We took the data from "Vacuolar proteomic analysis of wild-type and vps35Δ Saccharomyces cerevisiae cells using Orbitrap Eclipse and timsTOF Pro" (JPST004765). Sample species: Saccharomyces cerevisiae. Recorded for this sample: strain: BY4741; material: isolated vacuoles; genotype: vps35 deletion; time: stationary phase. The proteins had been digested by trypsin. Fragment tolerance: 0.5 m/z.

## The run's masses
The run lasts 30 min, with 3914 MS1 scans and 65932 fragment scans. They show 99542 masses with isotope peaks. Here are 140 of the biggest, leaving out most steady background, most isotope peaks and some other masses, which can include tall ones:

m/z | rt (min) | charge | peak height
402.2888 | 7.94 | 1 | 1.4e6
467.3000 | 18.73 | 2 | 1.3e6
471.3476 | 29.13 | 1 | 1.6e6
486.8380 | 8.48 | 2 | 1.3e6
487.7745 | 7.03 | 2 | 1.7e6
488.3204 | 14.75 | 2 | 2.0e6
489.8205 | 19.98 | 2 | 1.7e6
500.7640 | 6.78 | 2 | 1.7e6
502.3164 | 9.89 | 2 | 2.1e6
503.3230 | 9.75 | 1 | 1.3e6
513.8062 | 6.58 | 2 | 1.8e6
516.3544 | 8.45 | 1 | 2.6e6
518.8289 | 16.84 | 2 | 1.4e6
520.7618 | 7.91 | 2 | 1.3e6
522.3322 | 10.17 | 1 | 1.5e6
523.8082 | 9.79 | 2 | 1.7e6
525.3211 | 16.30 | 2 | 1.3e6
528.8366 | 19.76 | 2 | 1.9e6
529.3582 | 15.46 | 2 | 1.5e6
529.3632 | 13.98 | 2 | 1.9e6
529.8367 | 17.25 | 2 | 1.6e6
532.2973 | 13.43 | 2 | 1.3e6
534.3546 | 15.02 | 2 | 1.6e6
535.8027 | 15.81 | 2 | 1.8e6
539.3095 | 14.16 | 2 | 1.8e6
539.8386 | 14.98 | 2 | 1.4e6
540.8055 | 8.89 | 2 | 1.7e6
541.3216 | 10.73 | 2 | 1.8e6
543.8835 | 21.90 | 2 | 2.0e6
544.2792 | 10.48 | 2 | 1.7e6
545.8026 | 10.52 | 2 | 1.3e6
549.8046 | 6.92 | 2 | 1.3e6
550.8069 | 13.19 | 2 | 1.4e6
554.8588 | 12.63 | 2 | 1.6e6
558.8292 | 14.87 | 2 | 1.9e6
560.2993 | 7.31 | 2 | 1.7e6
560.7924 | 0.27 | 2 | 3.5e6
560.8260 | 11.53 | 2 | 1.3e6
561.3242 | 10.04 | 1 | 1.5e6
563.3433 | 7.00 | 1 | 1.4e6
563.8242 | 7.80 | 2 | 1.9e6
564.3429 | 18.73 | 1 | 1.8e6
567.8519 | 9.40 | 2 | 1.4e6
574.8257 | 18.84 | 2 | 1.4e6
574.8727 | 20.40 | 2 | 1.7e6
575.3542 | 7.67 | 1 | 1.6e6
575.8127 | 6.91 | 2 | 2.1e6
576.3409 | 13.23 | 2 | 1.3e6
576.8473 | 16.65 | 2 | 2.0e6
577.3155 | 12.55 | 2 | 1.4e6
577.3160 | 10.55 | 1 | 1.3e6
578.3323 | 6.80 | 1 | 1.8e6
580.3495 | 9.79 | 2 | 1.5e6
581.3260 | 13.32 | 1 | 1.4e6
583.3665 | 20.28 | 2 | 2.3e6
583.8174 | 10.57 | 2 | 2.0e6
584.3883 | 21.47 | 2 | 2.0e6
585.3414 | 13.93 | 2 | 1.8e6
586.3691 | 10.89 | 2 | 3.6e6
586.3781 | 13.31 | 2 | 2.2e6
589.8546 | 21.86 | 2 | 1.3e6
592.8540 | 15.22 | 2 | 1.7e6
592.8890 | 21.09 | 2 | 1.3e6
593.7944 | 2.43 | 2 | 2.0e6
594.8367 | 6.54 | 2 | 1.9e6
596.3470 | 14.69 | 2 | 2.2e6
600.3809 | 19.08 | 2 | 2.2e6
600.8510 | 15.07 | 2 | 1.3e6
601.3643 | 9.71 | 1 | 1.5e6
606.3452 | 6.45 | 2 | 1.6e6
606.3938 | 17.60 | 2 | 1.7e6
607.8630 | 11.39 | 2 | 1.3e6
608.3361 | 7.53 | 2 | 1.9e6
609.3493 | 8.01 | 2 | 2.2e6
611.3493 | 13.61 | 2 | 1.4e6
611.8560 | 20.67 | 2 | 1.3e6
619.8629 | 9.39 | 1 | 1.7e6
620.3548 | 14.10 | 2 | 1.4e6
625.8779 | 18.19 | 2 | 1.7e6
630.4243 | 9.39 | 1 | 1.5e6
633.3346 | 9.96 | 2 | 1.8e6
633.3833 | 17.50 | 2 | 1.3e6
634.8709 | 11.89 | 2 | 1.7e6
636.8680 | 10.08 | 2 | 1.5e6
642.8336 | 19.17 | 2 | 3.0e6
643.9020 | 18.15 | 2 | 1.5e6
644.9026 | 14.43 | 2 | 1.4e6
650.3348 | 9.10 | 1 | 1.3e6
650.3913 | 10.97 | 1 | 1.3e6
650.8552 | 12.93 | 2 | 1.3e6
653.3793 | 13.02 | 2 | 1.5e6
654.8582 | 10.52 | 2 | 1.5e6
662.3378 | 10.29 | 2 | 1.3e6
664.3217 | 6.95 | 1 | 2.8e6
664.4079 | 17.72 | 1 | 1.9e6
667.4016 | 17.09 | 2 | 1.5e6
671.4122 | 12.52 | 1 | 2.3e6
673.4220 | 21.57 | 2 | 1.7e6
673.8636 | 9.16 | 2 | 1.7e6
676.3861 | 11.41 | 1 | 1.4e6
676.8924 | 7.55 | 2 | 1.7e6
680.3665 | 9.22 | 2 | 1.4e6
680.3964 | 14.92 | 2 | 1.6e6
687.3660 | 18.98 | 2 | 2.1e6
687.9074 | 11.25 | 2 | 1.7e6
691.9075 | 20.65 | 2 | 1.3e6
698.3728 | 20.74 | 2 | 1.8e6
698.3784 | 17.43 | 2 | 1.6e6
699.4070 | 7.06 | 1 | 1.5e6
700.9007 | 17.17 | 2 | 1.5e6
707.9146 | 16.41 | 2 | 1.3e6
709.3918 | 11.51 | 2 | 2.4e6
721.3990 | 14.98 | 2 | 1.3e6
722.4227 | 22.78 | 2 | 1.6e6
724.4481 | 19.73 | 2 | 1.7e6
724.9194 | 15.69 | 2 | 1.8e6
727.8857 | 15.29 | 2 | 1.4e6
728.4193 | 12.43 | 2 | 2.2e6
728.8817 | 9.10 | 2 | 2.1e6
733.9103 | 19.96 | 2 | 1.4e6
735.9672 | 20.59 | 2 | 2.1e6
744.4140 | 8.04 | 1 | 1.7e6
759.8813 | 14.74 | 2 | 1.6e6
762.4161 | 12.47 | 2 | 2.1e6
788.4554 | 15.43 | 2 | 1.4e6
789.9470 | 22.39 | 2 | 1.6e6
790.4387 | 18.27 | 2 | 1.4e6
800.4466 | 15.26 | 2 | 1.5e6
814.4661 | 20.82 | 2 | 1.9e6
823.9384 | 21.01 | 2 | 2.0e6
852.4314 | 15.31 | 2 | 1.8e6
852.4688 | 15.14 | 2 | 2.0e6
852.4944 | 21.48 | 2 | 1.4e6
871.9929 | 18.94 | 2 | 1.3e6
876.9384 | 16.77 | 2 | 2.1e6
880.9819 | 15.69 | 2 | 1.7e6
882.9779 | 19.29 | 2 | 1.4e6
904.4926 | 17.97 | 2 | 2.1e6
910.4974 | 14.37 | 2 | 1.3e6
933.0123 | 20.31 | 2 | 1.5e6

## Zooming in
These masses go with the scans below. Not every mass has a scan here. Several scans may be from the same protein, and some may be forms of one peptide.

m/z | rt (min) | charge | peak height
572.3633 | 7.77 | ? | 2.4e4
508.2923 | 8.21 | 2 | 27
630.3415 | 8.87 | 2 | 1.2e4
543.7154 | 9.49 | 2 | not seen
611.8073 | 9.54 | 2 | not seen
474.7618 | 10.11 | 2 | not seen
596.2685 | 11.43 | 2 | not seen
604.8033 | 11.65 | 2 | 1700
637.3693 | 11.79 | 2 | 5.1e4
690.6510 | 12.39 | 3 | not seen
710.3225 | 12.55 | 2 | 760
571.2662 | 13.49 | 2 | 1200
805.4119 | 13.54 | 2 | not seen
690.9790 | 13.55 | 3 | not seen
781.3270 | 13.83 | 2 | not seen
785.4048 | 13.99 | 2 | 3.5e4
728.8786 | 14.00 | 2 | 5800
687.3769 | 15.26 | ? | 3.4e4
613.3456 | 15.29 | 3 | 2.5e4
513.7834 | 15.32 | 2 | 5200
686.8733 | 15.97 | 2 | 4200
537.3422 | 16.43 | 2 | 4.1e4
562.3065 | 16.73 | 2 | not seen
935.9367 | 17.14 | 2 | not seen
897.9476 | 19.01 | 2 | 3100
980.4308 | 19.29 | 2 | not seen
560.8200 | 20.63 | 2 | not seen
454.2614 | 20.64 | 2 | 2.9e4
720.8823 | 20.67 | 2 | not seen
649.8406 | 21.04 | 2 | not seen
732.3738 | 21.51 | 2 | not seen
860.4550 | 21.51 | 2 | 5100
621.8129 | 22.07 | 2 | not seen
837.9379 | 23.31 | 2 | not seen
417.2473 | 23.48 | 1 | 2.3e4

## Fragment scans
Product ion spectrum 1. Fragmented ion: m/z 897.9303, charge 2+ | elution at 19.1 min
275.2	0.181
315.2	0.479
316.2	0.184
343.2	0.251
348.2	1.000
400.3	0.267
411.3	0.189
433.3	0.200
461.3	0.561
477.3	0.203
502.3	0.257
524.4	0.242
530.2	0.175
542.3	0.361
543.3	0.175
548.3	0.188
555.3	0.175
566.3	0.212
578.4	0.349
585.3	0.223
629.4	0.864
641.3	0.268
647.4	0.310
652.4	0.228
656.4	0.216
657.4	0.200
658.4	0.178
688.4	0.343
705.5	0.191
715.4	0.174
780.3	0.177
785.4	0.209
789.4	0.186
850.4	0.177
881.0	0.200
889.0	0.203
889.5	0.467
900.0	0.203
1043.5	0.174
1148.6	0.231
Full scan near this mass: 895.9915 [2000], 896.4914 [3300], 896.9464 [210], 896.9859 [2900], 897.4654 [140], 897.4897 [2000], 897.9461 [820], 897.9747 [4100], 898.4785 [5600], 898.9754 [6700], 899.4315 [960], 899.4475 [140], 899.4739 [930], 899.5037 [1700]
Candidates, best first: {"FAELSVSDEEWQNLK": 0.90}
Source protein: mRNA-capping enzyme subunit alpha (CEG1, Q01159)
Peak labels:
348.2,b3
433.3,a4
461.3,b4
502.3,y4
530.2,b5-H2O
548.3,b5
629.4,b6-H2O
647.4,b6
688.4,y5
715.4,y12-H2O(2+)
889.0,p-H2O(2+)
1043.5,y8-H2O
1148.6,y9

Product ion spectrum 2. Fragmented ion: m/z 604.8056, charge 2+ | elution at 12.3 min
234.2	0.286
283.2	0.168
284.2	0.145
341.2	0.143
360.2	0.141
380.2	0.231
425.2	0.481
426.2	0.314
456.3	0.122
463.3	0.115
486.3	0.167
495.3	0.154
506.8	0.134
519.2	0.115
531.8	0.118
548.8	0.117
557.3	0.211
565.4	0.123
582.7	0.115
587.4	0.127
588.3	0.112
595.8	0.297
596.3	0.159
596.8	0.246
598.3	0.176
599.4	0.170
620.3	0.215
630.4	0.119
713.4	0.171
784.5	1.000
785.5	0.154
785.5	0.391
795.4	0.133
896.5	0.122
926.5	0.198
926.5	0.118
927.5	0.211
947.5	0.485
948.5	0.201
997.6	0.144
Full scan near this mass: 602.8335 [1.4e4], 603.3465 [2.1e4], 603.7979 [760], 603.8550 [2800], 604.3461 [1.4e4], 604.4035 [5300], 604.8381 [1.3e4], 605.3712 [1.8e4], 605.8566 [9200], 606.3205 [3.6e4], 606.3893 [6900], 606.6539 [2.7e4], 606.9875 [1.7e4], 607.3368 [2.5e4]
Candidates, best first: {"NFYANLTTHK": 0.99}
Source protein: Zinc finger protein STP3 (STP3, Q05937)
Peak labels:
234.2,a2
284.2,y2
425.2,b3
486.3,y4
531.8,b9(2+)
595.8,p-H2O(2+)
599.4,y5
713.4,y6
784.5,y7
785.5,y7 iso1
947.5,y8
948.5,y8 iso1

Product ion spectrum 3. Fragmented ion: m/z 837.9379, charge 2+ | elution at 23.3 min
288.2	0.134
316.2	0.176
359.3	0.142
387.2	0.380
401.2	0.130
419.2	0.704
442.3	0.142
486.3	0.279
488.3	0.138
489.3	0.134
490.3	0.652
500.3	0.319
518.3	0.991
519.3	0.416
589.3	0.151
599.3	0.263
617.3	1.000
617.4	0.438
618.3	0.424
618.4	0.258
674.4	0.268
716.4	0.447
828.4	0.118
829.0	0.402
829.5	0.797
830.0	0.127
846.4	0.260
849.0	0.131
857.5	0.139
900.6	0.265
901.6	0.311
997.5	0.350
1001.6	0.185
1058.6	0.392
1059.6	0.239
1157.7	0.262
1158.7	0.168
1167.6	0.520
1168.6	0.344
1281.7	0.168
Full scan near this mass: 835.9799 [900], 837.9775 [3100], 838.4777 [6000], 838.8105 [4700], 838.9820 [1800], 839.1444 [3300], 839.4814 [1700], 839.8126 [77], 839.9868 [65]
Candidates, best first: {"MATDVVGTALVEELAR": 0.99}
Source protein: Vacuolar aminopeptidase 1 (APE1, P14904)
Peak labels:
359.3,y3
401.2,b4-H2O
419.2,b4
488.3,y4
490.3,a5
500.3,b5-H2O
518.3,b5
519.3,b5 iso1
589.3,a6
599.3,b6-H2O or y5-H2O
617.3,y5 or b6
674.4,b7
716.4,y6
828.4,b9-H2O
829.0,p-H2O(2+)
846.4,b9
900.6,y8
1001.6,y9
1058.6,y10
1059.6,y10 iso1
1157.7,y11
1158.7,y11 iso1

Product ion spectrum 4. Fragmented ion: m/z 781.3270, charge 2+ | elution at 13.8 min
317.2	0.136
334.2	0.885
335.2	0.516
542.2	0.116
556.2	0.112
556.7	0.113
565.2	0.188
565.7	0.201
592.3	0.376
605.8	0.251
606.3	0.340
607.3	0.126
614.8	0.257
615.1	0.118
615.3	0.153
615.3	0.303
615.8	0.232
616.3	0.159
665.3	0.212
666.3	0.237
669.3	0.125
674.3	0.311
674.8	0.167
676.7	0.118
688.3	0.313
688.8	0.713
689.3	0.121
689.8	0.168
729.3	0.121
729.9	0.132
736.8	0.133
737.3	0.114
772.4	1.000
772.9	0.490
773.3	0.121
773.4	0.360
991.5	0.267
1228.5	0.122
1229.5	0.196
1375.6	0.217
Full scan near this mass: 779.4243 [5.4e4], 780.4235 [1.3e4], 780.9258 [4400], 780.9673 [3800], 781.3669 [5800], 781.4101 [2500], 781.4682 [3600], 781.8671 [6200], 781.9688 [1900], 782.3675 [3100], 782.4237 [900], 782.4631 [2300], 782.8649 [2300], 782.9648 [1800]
Candidates, best first: unknown

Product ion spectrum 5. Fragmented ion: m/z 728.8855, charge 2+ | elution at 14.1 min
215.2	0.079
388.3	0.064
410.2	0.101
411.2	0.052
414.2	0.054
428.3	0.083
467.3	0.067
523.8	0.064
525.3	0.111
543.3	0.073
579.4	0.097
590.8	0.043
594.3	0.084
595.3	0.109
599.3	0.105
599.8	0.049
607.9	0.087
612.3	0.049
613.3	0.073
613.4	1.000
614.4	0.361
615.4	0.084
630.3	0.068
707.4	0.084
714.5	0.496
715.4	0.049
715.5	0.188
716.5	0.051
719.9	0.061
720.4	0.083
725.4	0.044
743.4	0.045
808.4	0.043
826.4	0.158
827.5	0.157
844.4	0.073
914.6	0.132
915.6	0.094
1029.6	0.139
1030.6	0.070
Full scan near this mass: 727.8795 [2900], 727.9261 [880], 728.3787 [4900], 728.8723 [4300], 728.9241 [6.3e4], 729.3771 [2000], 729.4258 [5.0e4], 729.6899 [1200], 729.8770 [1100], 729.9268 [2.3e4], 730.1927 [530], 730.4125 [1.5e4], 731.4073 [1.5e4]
Candidates, best first: {"(ac)-EEQREILEQLK": 0.90}
Source protein: Vacuolar aminopeptidase 1 (APE1, P14904)
Peak labels:
388.3,y3
414.2,b6(2+)
599.3,b9(2+)
612.3,y5-H2O
613.4,y5-NH3
614.4,y5-NH3 iso1
630.3,y5
714.5,b5
715.4,b5 iso1
719.9,p-H2O(2+)
725.4,y6-H2O
743.4,y6

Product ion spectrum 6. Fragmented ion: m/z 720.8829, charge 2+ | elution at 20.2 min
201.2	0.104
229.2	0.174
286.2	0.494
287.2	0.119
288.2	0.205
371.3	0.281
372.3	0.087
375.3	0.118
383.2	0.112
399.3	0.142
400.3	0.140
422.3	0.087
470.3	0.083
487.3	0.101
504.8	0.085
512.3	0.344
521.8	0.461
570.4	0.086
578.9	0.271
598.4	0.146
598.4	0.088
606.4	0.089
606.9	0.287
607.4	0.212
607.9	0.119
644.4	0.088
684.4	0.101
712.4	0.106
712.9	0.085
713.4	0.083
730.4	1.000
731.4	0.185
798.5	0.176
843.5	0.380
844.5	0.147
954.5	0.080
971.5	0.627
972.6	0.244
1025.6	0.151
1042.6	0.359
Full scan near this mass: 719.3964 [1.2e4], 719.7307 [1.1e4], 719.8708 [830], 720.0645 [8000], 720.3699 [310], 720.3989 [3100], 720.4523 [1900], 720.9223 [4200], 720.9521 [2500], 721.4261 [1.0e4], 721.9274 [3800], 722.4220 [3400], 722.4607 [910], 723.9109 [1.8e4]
Candidates, best first: {"DLGIAQLSMHSIR": 0.99}
Source protein: Vacuolar aminopeptidase 1 (APE1, P14904)
Peak labels:
201.2,a2
229.2,b2
286.2,b3
288.2,y2
371.3,a4
375.3,y3
399.3,b4
422.3,y7(2+)
470.3,b5
512.3,y4
521.8,y9(2+)
570.4,a6
598.4,b6
606.9,y11(2+)
730.4,y6
731.4,y6 iso1
798.5,b8
843.5,y7
844.5,y7 iso1
954.5,y8-NH3
971.5,y8
972.6,y8 iso1
1025.6,y9-NH3
1042.6,y9

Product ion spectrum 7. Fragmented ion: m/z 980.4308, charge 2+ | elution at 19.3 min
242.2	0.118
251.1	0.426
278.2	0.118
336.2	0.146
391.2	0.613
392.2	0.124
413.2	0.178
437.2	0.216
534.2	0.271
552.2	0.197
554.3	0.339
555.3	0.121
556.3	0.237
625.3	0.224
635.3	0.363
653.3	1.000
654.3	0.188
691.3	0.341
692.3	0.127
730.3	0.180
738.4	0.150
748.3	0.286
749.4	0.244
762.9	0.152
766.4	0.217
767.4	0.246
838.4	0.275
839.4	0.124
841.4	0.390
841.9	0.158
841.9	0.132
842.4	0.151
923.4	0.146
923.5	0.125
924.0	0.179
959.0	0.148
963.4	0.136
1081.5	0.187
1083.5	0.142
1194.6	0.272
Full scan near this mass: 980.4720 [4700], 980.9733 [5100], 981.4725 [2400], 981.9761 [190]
Candidates, best first: {"DYGTDTILQDFHYDEK": 0.99}
Source protein: SEC14 cytosolic factor (SEC14, P24280)
Peak labels:
251.1,a2
336.2,b3
391.2,y3
392.2,y3 iso1
437.2,b4
534.2,b5-H2O
552.2,b5
554.3,y4
555.3,y4 iso1
625.3,a6
635.3,b6-H2O
653.3,b6
654.3,b6 iso1
691.3,y5
692.3,y5 iso1
738.4,a7
748.3,b7-H2O
766.4,b7
838.4,y6
839.4,y6 iso1
841.4,y14(2+)
1081.5,y8
1194.6,y9

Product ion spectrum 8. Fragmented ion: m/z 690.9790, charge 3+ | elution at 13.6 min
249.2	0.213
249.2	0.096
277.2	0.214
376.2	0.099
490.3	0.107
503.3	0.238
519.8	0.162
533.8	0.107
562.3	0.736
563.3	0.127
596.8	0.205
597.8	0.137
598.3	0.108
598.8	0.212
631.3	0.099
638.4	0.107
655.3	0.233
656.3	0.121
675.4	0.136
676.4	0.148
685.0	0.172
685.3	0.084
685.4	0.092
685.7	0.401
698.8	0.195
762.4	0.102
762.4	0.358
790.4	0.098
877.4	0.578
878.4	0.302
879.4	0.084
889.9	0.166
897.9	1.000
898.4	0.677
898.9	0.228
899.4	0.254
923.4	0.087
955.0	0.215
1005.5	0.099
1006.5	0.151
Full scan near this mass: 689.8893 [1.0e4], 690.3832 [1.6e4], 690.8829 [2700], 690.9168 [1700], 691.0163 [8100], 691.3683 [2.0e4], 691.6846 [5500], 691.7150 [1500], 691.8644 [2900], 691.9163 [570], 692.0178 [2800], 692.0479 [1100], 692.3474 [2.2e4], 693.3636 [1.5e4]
Candidates, best first: {"YLSEK(cm)SNWQDSIGEDGGK": 0.35, "none of these": 0.65}
Source protein: Vacuolar aminopeptidase 1 (APE1, P14904), if the peptide is right
Peak labels:
249.2,a2
277.2,b2
376.2,y4
503.3,y10(2+)
533.8,b8(2+)
562.3,y6
563.3,y6 iso1
655.3,b10(2+)
675.4,y7
685.0,p-H2O(3+)
698.8,b11(2+)
762.4,y8
877.4,y9
878.4,y9 iso1
897.9,y16(2+)
1005.5,y10

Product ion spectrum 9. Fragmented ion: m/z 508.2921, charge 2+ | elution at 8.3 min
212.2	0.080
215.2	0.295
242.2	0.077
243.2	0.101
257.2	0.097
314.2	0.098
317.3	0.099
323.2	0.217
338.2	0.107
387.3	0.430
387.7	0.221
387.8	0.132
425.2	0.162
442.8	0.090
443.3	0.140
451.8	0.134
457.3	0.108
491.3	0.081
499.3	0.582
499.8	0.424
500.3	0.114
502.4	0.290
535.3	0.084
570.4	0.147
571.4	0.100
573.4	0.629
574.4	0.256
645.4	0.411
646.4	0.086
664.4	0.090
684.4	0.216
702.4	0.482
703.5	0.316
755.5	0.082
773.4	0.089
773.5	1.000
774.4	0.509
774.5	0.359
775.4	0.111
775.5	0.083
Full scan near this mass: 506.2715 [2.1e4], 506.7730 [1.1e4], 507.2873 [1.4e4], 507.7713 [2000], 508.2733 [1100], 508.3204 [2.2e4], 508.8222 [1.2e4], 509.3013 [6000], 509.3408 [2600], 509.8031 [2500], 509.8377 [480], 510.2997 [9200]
Candidates, best first: {"EIAEAK(cam)IGK": 0.70, "none of these": 0.30}
Source protein: Ribosome-associated molecular chaperone SSB2 (SSB2, P40150) (or a close relative), if the peptide is right
Peak labels:
215.2,a2
243.2,b2
314.2,b3
317.3,y3
387.3,y7(2+)
425.2,b4-H2O
443.3,b4
499.3,p-H2O(2+)
502.4,y4
573.4,y5
574.4,y5 iso1
684.4,y6-H2O
702.4,y6
755.5,y7-H2O
773.5,y7
774.4,y7 iso1

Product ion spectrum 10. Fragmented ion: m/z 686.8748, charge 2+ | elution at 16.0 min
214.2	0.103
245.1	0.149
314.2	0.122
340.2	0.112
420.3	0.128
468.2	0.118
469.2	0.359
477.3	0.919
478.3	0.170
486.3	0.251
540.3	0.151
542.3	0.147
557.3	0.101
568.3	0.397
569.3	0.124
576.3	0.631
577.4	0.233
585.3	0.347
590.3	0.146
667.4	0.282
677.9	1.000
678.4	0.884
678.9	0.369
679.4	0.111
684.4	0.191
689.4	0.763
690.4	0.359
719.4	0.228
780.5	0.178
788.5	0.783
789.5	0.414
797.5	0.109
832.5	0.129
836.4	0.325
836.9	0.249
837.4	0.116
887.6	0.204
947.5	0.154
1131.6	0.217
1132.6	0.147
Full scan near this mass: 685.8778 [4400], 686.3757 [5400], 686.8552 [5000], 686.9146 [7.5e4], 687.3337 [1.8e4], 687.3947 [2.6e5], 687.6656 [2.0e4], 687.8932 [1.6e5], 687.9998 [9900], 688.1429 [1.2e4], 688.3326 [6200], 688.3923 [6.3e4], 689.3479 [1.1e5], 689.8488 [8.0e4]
Candidates, best first: {"QIDEVVLVGGSTR": 0.99}
Source protein: Ribosome-associated molecular chaperone SSB2 (SSB2, P40150) (or a close relative)
Peak labels:
214.2,a2
340.2,b3-NH3
420.3,y4
468.2,b4-H2O
469.2,b4-NH3
477.3,y5
478.3,y5 iso1
486.3,b4
557.3,a5
568.3,b5-NH3
569.3,b5-NH3 iso1
576.3,y6
577.4,y6 iso1
585.3,b5
667.4,b6-NH3
677.9,p-H2O(2+)
684.4,b6
689.4,y7
690.4,y7 iso1
780.5,b7-NH3
788.5,y8
789.5,y8 iso1
797.5,b7
887.6,y9
1131.6,y11
1132.6,y11 iso1

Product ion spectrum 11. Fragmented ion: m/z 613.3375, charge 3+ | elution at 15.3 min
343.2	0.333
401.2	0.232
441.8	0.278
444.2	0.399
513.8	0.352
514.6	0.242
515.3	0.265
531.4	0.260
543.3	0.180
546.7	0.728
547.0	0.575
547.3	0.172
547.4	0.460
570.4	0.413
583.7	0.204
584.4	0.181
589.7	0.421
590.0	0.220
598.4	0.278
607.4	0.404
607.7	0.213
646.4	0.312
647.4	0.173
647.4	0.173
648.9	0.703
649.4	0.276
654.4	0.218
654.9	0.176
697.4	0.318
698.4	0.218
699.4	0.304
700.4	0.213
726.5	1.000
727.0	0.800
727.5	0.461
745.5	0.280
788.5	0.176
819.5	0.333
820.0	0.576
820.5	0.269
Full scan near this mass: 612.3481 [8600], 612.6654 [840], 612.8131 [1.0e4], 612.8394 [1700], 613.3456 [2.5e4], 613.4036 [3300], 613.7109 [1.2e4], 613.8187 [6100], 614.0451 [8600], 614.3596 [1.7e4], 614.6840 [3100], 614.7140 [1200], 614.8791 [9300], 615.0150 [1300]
Candidates, best first: {"AEK(cm)GVGVIGSHVDALTVK": 0.75, "none of these": 0.25}
Source protein: Vacuolar aminopeptidase 1 (APE1, P14904), if the peptide is right
Peak labels:
343.2,y10(3+)
441.8,y8(2+)
444.2,b4
513.8,y10(2+)
515.3,a5
531.4,y5
543.3,b5
547.4,b11(2+)
570.4,y11(2+)
589.7,y17(3+)
607.4,p-H2O(3+)
646.4,y6
647.4,y6 iso1
654.4,b13(2+)
699.4,b7
726.5,y15(2+)
745.5,y7
819.5,y16(2+)

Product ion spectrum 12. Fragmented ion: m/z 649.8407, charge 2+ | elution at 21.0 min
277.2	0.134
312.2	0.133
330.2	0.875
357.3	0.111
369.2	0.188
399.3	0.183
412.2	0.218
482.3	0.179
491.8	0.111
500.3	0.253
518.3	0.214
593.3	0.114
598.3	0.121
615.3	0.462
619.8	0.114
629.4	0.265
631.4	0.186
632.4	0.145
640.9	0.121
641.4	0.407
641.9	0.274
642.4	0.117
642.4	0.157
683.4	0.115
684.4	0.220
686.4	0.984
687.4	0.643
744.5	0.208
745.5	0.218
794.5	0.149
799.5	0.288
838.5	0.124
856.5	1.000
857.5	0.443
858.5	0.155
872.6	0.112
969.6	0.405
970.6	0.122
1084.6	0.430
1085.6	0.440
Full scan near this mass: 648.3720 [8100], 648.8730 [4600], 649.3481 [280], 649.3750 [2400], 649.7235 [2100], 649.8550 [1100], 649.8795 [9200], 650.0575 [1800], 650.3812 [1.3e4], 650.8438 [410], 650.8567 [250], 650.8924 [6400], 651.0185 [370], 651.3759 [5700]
Candidates, best first: {"TIDLGIAQLSMH": 0.99}
Source protein: Vacuolar aminopeptidase 1 (APE1, P14904)
Peak labels:
312.2,b3-H2O
330.2,b3
482.3,b5-H2O
500.3,b5
598.3,y5-NH3
615.3,y5
640.9,p-H2O(2+)
684.4,b7
686.4,y6
794.5,b8-H2O
799.5,y7
838.5,y8-H2O
856.5,y8
857.5,y8 iso1
969.6,y9
970.6,y9 iso1
1084.6,y10

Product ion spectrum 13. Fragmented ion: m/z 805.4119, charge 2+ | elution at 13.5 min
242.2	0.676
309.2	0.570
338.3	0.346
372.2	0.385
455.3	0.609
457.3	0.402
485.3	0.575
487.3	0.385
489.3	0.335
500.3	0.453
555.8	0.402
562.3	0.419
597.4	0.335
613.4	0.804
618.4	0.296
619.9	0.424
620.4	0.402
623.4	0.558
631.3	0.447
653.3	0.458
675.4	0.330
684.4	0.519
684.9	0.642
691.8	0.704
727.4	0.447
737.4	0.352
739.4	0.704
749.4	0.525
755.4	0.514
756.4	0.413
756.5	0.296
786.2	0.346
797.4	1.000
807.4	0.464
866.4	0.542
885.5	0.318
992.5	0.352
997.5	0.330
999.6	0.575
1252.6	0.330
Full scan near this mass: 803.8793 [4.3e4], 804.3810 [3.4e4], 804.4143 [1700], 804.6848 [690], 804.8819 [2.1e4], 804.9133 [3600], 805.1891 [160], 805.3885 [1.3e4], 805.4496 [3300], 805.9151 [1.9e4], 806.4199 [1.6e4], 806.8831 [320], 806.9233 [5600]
Candidates, best first: {"LEELQIEHENLSR": 0.99}
Source protein: Kelch repeat-containing protein 1 (KEL1, P38853)
Peak labels:
372.2,b3
485.3,b4
489.3,y4
613.4,b5
618.4,y5
619.9,y10(2+)
684.4,y11(2+)
755.4,y6
992.5,b8
997.5,y8

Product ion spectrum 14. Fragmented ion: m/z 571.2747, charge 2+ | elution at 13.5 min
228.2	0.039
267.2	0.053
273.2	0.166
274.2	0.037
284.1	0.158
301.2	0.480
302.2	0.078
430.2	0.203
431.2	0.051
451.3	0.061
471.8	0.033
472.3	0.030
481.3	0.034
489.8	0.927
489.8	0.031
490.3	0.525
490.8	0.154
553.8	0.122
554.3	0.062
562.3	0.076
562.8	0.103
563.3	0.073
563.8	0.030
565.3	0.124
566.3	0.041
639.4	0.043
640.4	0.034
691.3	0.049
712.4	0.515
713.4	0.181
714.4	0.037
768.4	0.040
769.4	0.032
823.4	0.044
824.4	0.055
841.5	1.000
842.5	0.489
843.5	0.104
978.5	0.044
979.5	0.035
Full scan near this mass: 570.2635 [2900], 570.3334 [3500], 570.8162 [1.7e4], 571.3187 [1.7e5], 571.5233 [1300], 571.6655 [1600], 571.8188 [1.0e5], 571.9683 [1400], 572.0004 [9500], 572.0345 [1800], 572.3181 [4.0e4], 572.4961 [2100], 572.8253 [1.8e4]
Candidates, best first: {"YHLYDM(ox)KR": 0.50, "none of these": 0.50}
Source protein: C2 domain-containing protein (SCY_2064, A6ZUI1), if the peptide is right
Peak labels:
273.2,a2
284.1,b2-NH3
301.2,b2
489.8,y7(2+)
562.3,p-H2O(2+)
565.3,y4
566.3,y4 iso1
823.4,y6-H2O
824.4,y6-NH3
841.5,y6
842.5,y6 iso1
978.5,y7
979.5,y7 iso1

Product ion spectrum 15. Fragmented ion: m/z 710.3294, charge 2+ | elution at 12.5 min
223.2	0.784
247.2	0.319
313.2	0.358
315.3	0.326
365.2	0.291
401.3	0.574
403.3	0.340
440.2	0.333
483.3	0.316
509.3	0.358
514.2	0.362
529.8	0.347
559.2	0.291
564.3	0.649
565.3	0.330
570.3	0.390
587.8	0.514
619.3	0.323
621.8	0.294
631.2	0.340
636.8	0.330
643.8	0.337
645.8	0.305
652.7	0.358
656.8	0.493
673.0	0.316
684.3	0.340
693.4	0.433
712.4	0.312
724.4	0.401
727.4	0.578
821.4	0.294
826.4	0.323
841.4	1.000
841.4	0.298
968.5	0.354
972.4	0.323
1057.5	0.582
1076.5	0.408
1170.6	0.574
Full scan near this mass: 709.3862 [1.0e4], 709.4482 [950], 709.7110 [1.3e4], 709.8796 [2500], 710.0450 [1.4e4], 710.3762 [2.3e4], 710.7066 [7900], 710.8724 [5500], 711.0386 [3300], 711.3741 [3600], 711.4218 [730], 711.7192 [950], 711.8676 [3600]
Candidates, best first: {"SYISQNYYPER": 0.70, "none of these": 0.30}
Source protein: SEC14 cytosolic factor (SEC14, P24280), if the peptide is right
Peak labels:
223.2,a2
401.3,y3
564.3,y4
693.4,b6
727.4,y5
841.4,y6

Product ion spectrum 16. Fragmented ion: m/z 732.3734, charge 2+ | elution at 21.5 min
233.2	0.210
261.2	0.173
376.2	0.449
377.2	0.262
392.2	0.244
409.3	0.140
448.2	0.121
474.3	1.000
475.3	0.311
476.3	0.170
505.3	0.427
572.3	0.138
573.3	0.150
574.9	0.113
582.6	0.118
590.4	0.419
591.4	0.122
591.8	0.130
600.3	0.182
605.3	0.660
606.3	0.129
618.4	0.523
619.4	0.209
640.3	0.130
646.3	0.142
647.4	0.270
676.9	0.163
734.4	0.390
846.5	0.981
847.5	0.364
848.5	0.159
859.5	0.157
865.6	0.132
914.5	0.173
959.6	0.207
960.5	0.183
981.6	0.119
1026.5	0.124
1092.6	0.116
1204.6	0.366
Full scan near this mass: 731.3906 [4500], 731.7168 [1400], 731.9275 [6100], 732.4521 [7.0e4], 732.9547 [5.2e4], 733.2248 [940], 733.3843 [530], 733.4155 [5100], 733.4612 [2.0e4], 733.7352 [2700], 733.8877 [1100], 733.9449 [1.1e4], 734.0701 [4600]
Candidates, best first: {"IFDELLQMPETK": 0.99}
Source protein: Adenosine kinase (ADO1, P47143)
Peak labels:
233.2,a2
261.2,b2
376.2,b3
377.2,y3
474.3,y4
475.3,y4 iso1
505.3,b4
590.4,a5
600.3,b5-H2O
605.3,y5
606.3,y5 iso1
618.4,b5
619.4,b5 iso1
846.5,y7
847.5,y7 iso1
859.5,b7
959.6,y8

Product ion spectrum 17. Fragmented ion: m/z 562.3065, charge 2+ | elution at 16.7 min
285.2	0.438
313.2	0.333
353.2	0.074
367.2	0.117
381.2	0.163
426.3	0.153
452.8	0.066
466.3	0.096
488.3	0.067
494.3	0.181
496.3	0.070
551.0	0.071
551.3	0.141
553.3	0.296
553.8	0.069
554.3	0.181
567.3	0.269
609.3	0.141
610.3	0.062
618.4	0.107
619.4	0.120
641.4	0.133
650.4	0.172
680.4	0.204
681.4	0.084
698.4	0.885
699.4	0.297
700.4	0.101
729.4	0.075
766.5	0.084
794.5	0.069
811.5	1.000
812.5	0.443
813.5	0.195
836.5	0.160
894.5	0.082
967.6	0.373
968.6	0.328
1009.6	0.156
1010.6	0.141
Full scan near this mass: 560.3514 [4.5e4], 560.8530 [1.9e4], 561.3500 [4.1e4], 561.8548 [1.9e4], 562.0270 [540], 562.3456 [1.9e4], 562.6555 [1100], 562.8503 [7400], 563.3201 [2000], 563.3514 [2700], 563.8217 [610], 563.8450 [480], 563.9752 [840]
Candidates, best first: {"GVGVIGSHVDAL": 0.90}
Source protein: Vacuolar aminopeptidase 1 (APE1, P14904)
Peak labels:
285.2,a4
313.2,b4
426.3,b5
553.3,p-H2O(2+)
554.3,y5
641.4,y6
680.4,y7-H2O
681.4,y7-H2O iso1
698.4,y7
699.4,y7 iso1
794.5,y8-NH3
811.5,y8
812.5,y8 iso1
967.6,y10

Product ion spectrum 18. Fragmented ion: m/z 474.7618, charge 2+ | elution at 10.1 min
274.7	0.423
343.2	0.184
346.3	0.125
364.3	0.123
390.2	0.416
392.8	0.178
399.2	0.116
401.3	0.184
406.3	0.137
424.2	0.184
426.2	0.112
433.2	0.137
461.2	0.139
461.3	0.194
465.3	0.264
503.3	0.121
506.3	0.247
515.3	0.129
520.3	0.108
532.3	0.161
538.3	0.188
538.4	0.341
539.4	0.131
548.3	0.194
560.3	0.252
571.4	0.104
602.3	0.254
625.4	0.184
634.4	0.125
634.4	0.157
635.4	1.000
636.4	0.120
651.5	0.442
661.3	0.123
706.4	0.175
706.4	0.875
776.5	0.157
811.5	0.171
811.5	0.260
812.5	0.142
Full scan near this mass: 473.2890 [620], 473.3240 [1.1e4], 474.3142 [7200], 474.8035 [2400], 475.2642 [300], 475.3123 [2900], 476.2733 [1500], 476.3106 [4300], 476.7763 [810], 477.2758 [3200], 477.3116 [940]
Candidates, best first: {"HC(cam)IHLLR": 0.99}
Source protein: Vacuolar aminopeptidase 1 (APE1, P14904)
Peak labels:
274.7,b4(2+)
401.3,y3
406.3,y6(2+)
538.4,y4
539.4,y4 iso1
548.3,b4
634.4,y5-NH3
651.5,y5
661.3,b5
811.5,y6
812.5,y6 iso1

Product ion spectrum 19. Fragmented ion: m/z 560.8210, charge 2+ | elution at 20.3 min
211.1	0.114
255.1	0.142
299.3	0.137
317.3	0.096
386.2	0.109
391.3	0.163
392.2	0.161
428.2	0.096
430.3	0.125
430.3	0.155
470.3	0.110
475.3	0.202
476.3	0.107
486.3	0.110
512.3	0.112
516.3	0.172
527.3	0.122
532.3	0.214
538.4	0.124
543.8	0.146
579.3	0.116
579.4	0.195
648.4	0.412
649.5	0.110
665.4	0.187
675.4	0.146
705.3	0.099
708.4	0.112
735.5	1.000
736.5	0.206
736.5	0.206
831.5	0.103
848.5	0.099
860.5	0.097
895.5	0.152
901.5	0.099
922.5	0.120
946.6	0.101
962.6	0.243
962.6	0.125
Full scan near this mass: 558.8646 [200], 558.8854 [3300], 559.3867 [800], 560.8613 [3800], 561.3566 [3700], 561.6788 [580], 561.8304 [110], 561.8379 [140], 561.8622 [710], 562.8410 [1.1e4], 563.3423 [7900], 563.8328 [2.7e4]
Candidates, best first: {"GTNLSAFILGK": 0.99}
Source protein: Vacuolar aminopeptidase 1 (APE1, P14904)
Peak labels:
255.1,b3-H2O
299.3,y3-H2O
317.3,y3
386.2,b4
430.3,y4
516.3,a6
527.3,b6-NH3
532.3,y10(2+)
648.4,y6
649.5,y6 iso1
735.5,y7
736.5,y7 iso1
831.5,y8-NH3
848.5,y8
946.6,a10
962.6,y9

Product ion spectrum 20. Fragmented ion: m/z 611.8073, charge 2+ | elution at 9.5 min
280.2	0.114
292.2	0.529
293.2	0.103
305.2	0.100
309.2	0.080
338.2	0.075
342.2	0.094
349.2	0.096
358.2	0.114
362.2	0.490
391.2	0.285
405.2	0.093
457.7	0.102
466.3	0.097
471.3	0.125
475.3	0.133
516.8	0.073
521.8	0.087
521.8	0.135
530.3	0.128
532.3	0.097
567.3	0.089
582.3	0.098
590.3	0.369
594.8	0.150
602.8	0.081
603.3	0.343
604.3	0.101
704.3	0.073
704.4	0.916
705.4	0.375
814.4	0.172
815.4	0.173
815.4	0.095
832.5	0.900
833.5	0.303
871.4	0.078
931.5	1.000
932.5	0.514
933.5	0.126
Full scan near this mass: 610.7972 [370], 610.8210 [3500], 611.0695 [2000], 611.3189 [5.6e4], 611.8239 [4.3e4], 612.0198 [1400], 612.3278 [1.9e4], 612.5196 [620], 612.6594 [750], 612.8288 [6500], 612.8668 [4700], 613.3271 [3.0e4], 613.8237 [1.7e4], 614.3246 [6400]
Candidates, best first: {"YQVQNDIGTGK": 0.99}
Source protein: Adenosine kinase (ADO1, P47143)
Peak labels:
292.2,b2
305.2,y3
362.2,y4
391.2,b3
466.3,y9(2+)
475.3,y5
530.3,y10(2+)
590.3,y6
602.8,p-H2O(2+)
704.4,y7
705.4,y7 iso1
814.4,y8-H2O
815.4,y8-NH3
832.5,y8
833.5,y8 iso1
931.5,y9
932.5,y9 iso1

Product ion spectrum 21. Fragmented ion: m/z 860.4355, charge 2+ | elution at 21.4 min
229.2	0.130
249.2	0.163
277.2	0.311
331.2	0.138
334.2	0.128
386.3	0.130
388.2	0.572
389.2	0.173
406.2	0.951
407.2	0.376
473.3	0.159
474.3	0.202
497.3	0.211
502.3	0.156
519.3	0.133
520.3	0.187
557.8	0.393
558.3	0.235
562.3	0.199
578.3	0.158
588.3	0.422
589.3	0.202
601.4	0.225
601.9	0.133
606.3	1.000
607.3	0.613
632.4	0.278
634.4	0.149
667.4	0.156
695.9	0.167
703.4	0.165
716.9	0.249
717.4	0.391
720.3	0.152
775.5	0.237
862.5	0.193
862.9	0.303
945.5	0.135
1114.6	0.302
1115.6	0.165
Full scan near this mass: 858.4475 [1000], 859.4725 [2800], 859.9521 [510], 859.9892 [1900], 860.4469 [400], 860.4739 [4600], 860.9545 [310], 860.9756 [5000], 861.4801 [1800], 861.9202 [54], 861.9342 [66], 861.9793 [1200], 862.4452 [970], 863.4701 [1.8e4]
Candidates, best first: {"EFEISPELATVDLEK": 0.99}
Source protein: Pheromone-regulated membrane protein 4 (PRM4, Q12498)
Peak labels:
249.2,a2
277.2,b2
388.2,b3-H2O or y7(2+)
406.2,b3
502.3,b4-NH3
519.3,b4
557.8,y10(2+)
578.3,a5
588.3,b5-H2O
589.3,b5-H2O iso1
601.4,y11(2+)
606.3,b5
703.4,b6
775.5,y7
945.5,b8
1114.6,y10
1115.6,y10 iso1

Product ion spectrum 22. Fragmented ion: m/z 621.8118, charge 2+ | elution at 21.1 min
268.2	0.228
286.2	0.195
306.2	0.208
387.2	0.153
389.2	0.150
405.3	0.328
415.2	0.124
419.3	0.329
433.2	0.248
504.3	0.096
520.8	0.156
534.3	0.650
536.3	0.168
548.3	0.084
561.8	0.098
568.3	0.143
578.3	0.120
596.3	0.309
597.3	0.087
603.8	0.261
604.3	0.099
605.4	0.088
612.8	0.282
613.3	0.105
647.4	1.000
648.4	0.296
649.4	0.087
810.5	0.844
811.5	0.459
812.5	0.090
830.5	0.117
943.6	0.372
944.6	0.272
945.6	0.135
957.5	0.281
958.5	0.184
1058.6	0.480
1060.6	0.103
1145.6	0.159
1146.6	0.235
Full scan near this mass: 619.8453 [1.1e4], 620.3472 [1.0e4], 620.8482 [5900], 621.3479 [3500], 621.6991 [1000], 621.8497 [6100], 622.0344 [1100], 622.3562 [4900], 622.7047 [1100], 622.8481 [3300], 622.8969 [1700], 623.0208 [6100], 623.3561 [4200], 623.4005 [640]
Candidates, best first: {"PSTFYLDIMR": 0.99}
Source protein: Delta-aminolevulinic acid dehydratase (HEM2, P05373)
Peak labels:
268.2,b3-H2O
286.2,b3
306.2,y2
405.3,a4
415.2,b4-H2O
419.3,y3
433.2,b4
520.8,y8-H2O(2+)
534.3,y4
568.3,a5
578.3,b5-H2O
596.3,b5
597.3,b5 iso1
612.8,p-H2O(2+)
647.4,y5
648.4,y5 iso1
810.5,y6
811.5,y6 iso1
957.5,y7
958.5,y7 iso1
1058.6,y8
1145.6,y9

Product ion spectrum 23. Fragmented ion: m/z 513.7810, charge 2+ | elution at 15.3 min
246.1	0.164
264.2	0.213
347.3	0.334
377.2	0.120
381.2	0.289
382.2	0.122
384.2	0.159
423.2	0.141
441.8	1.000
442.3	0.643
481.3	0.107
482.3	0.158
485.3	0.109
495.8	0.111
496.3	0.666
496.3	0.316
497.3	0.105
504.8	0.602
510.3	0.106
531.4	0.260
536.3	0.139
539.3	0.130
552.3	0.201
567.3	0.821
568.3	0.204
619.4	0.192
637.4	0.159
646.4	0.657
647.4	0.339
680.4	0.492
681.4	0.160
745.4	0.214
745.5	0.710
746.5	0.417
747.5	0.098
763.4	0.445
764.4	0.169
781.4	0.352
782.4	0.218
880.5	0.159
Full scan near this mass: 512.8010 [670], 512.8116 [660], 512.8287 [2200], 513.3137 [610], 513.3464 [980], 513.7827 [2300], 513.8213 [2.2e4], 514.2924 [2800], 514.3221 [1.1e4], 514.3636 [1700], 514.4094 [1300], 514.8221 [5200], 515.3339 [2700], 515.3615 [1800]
Candidates, best first: {"GSHVDALTVK": 0.99}
Source protein: Vacuolar aminopeptidase 1 (APE1, P14904)
Peak labels:
246.1,y2
264.2,b3-H2O
347.3,y3
381.2,b4
441.8,y8(2+)
485.3,y9(2+)
496.3,b5
504.8,p-H2O(2+)
531.4,y5
539.3,a6
567.3,b6
568.3,b6 iso1
646.4,y6
647.4,y6 iso1
680.4,b7
681.4,b7 iso1
745.5,y7
746.5,y7 iso1
763.4,b8-H2O
764.4,b8-H2O iso1
781.4,b8
782.4,b8 iso1
880.5,b9

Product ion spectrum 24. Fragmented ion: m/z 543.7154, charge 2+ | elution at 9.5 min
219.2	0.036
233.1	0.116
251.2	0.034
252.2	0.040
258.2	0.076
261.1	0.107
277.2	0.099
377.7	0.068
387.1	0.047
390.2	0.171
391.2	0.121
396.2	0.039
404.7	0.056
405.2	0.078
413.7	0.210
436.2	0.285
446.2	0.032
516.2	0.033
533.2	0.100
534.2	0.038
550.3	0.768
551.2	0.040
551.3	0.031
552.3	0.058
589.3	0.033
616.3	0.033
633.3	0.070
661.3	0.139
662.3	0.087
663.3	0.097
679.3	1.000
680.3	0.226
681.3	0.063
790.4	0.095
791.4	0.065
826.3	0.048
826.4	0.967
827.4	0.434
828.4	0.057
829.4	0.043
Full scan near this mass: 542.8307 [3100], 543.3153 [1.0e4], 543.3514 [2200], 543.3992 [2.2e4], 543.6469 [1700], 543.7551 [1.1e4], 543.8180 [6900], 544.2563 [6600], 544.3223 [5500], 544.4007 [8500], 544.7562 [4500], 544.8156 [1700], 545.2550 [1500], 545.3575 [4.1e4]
Candidates, best first: {"EMFENC(cam)EK": 0.99}
Source protein: SEC14 cytosolic factor (SEC14, P24280)
Peak labels:
233.1,a2
258.2,y2-H2O
261.1,b2
390.2,b3-H2O
413.7,y6(2+)
436.2,y3
533.2,y4-NH3
534.2,y4-NH3 iso1
550.3,y4
551.2,y4 iso1
633.3,b5-H2O
661.3,y5-H2O
679.3,y5
680.3,y5 iso1
826.4,y6
827.4,y6 iso1

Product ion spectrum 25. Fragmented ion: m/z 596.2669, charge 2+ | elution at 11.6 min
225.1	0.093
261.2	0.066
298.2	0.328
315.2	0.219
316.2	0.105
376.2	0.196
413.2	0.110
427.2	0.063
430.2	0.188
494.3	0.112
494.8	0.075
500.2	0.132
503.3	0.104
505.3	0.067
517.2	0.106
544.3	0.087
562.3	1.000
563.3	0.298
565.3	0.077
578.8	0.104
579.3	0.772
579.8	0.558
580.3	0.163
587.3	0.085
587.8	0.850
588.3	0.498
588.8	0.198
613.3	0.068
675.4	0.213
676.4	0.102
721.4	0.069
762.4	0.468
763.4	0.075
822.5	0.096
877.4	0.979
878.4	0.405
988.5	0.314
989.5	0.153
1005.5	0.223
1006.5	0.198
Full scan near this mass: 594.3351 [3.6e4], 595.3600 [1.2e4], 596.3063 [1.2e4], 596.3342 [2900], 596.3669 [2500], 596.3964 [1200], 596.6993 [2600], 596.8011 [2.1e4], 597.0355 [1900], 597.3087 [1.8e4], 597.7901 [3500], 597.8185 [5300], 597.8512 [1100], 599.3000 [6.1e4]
Candidates, best first: {"WQDSIGEDGGK": 0.99}
Source protein: Vacuolar aminopeptidase 1 (APE1, P14904)
Peak labels:
261.2,y3
298.2,b2-NH3
315.2,b2
376.2,y4
413.2,b3-NH3
430.2,b3
494.3,y10-H2O(2+)
500.2,b4-NH3
503.3,y10(2+)
505.3,y5
517.2,b4
544.3,y6-H2O
562.3,y6
563.3,y6 iso1
587.3,p-H2O(2+)
613.3,b5-NH3
675.4,y7
676.4,y7 iso1
762.4,y8
763.4,y8 iso1
877.4,y9
878.4,y9 iso1
988.5,b9
989.5,b9 iso1
1005.5,y10

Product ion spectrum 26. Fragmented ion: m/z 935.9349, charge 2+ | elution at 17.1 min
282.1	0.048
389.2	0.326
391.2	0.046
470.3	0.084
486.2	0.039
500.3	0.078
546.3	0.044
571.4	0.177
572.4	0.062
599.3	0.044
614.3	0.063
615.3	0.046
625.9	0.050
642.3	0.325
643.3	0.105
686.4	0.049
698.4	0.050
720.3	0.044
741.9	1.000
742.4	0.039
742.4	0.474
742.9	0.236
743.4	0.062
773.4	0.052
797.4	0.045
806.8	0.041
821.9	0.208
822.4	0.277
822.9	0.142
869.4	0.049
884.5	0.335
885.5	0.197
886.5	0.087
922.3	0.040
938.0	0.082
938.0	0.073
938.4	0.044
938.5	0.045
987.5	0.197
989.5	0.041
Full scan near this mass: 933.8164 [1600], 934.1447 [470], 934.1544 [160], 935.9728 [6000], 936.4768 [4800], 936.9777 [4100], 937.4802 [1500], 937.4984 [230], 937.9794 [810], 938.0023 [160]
Candidates, best first: {"DLC(cam)PGVMDVPTDTPTPR": 0.99}
Source protein: Kelch repeat-containing protein 1 (KEL1, P38853)
Peak labels:
389.2,b3
470.3,y4
486.2,b4
571.4,y5
572.4,y5 iso1
614.3,a6
642.3,b6
643.3,b6 iso1
686.4,y6
741.9,y14(2+)
773.4,b7
821.9,y15(2+)
884.5,y8
885.5,y8 iso1
987.5,b9

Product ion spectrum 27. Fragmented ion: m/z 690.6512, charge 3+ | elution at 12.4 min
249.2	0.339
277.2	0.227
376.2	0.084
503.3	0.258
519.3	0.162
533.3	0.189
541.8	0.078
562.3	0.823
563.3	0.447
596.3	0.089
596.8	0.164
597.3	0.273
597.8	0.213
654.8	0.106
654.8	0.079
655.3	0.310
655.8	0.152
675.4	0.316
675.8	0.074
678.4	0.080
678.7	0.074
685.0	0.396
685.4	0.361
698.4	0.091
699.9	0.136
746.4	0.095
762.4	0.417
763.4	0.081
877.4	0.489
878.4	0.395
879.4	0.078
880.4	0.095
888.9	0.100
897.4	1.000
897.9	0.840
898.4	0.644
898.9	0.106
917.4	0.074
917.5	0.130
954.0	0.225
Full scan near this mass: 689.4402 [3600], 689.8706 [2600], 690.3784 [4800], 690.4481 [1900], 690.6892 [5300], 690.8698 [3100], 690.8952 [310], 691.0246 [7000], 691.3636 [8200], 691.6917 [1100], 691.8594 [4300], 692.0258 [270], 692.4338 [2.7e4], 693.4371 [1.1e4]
Against scan 25, this peptide measures about 878.41 Da heavier. Shared peaks include that scan's y4, y6, y7, y8, y9 and y10(2+).
Candidates, best first: {"YLSEK(cam)SNWQDSIGEDGGK": 0.70, "none of these": 0.30}
Source protein: Vacuolar aminopeptidase 1 (APE1, P14904), if the peptide is right
Peak labels:
249.2,a2
277.2,b2
376.2,y4
503.3,y10(2+)
533.3,b8(2+)
562.3,y6
596.3,y11(2+)
597.3,b9(2+)
654.8,b10(2+)
675.4,y7
678.4,b5
685.0,p-H2O(3+)
698.4,b11(2+)
762.4,y8
763.4,y8 iso1
877.4,y9
897.4,y16(2+)

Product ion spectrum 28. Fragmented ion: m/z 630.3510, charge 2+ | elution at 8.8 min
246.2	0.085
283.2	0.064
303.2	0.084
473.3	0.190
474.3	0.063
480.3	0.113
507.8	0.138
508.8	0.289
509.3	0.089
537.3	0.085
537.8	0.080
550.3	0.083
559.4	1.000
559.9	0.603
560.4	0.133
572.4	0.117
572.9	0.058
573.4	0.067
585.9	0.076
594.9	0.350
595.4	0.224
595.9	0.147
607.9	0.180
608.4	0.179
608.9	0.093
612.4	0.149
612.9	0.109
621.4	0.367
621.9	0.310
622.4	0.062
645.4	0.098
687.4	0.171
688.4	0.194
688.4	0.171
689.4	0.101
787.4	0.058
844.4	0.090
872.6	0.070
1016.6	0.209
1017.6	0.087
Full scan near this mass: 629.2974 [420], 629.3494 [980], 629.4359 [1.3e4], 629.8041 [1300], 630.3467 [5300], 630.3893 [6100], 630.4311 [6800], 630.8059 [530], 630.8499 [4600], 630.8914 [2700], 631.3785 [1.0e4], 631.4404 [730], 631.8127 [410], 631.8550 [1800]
Candidates, best first: {"AATGSK(cam)DVGLGVK": 0.75, "none of these": 0.25}
Source protein: Vacuolar aminopeptidase 1 (APE1, P14904), if the peptide is right
Peak labels:
246.2,y2
283.2,b4-H2O
303.2,y3
473.3,y5
474.3,y5 iso1
480.3,y9(2+)
507.8,b11(2+)
508.8,y10(2+)
550.3,y11-H2O(2+)
559.4,y11(2+)
572.4,y6
585.9,y12-H2O(2+)
594.9,y12(2+)
621.4,p-H2O(2+)
687.4,y7
688.4,b7
787.4,b8
844.4,b9
872.6,y8
1016.6,y10
1017.6,y10 iso1

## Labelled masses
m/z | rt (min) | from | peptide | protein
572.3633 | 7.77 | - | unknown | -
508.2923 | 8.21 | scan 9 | EIAEAK(cam)IGK (uncertain) | SSB2 (or a close relative), if the peptide is right
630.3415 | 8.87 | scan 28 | AATGSK(cam)DVGLGVK (uncertain) | APE1, if the peptide is right
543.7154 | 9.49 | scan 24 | EMFENC(cam)EK | SEC14
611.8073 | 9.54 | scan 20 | YQVQNDIGTGK | ADO1
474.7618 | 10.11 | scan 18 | HC(cam)IHLLR | APE1
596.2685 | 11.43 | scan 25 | WQDSIGEDGGK | APE1
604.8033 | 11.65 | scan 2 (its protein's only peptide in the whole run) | NFYANLTTHK | STP3 (rests on one peptide)
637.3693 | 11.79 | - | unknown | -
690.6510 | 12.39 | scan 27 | YLSEK(cam)SNWQDSIGEDGGK (uncertain) | APE1, if the peptide is right
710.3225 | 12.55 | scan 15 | SYISQNYYPER (uncertain) | SEC14, if the peptide is right
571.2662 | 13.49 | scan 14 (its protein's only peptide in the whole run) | YHLYDM(ox)KR (only a guess) | C2 domain-containing protein (A6ZUI1), if the peptide is right (rests on one peptide)
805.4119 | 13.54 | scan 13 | LEELQIEHENLSR | KEL1
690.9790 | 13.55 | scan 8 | YLSEK(cm)SNWQDSIGEDGGK (only a guess) | APE1, if the peptide is right
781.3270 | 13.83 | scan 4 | unknown | -
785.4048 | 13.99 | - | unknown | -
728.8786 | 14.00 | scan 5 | (ac)-EEQREILEQLK | APE1
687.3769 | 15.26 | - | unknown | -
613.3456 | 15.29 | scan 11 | AEK(cm)GVGVIGSHVDALTVK (uncertain) | APE1, if the peptide is right
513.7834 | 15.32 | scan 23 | GSHVDALTVK | APE1
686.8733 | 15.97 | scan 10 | QIDEVVLVGGSTR | SSB2 (or a close relative)
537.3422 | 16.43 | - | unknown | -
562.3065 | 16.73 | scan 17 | GVGVIGSHVDAL | APE1
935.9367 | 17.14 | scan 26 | DLC(cam)PGVMDVPTDTPTPR | KEL1
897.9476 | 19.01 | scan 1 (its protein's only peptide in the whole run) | FAELSVSDEEWQNLK | CEG1 (rests on one peptide)
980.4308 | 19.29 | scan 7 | DYGTDTILQDFHYDEK | SEC14
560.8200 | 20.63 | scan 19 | GTNLSAFILGK | APE1
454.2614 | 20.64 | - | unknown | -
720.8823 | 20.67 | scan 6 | DLGIAQLSMHSIR | APE1
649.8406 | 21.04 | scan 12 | TIDLGIAQLSMH | APE1
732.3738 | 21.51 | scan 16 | IFDELLQMPETK | ADO1
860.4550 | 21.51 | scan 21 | EFEISPELATVDLEK | PRM4
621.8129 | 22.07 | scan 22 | PSTFYLDIMR | HEM2
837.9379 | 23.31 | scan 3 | MATDVVGTALVEELAR | APE1
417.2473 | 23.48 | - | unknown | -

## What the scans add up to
- Scans 3, 5, 6, 12, 17, 18, 19, 23 and 25: 9 peptides of Vacuolar aminopeptidase 1 (APE1, P14904). These scans cover residues 2-12, 91-101, 108-118, 125-139, 255-261, 420-435 and 468-482 of its 514 residues. Scans 8, 11, 27 and 28 may belong here too.
- Scans 7 and 24: 2 peptides of SEC14 cytosolic factor (SEC14, P24280). These scans cover residues 74-81 and 85-100 of its 304 residues. Scan 15 may belong here too.
- Scans 13 and 26: 2 peptides of Kelch repeat-containing protein 1 (KEL1, P38853). These scans cover residues 453-469 and 894-906 of its 1164 residues.
- Scans 16 and 20: 2 peptides of Adenosine kinase (ADO1, P47143). These scans cover residues 48-59 and 110-120 of its 340 residues.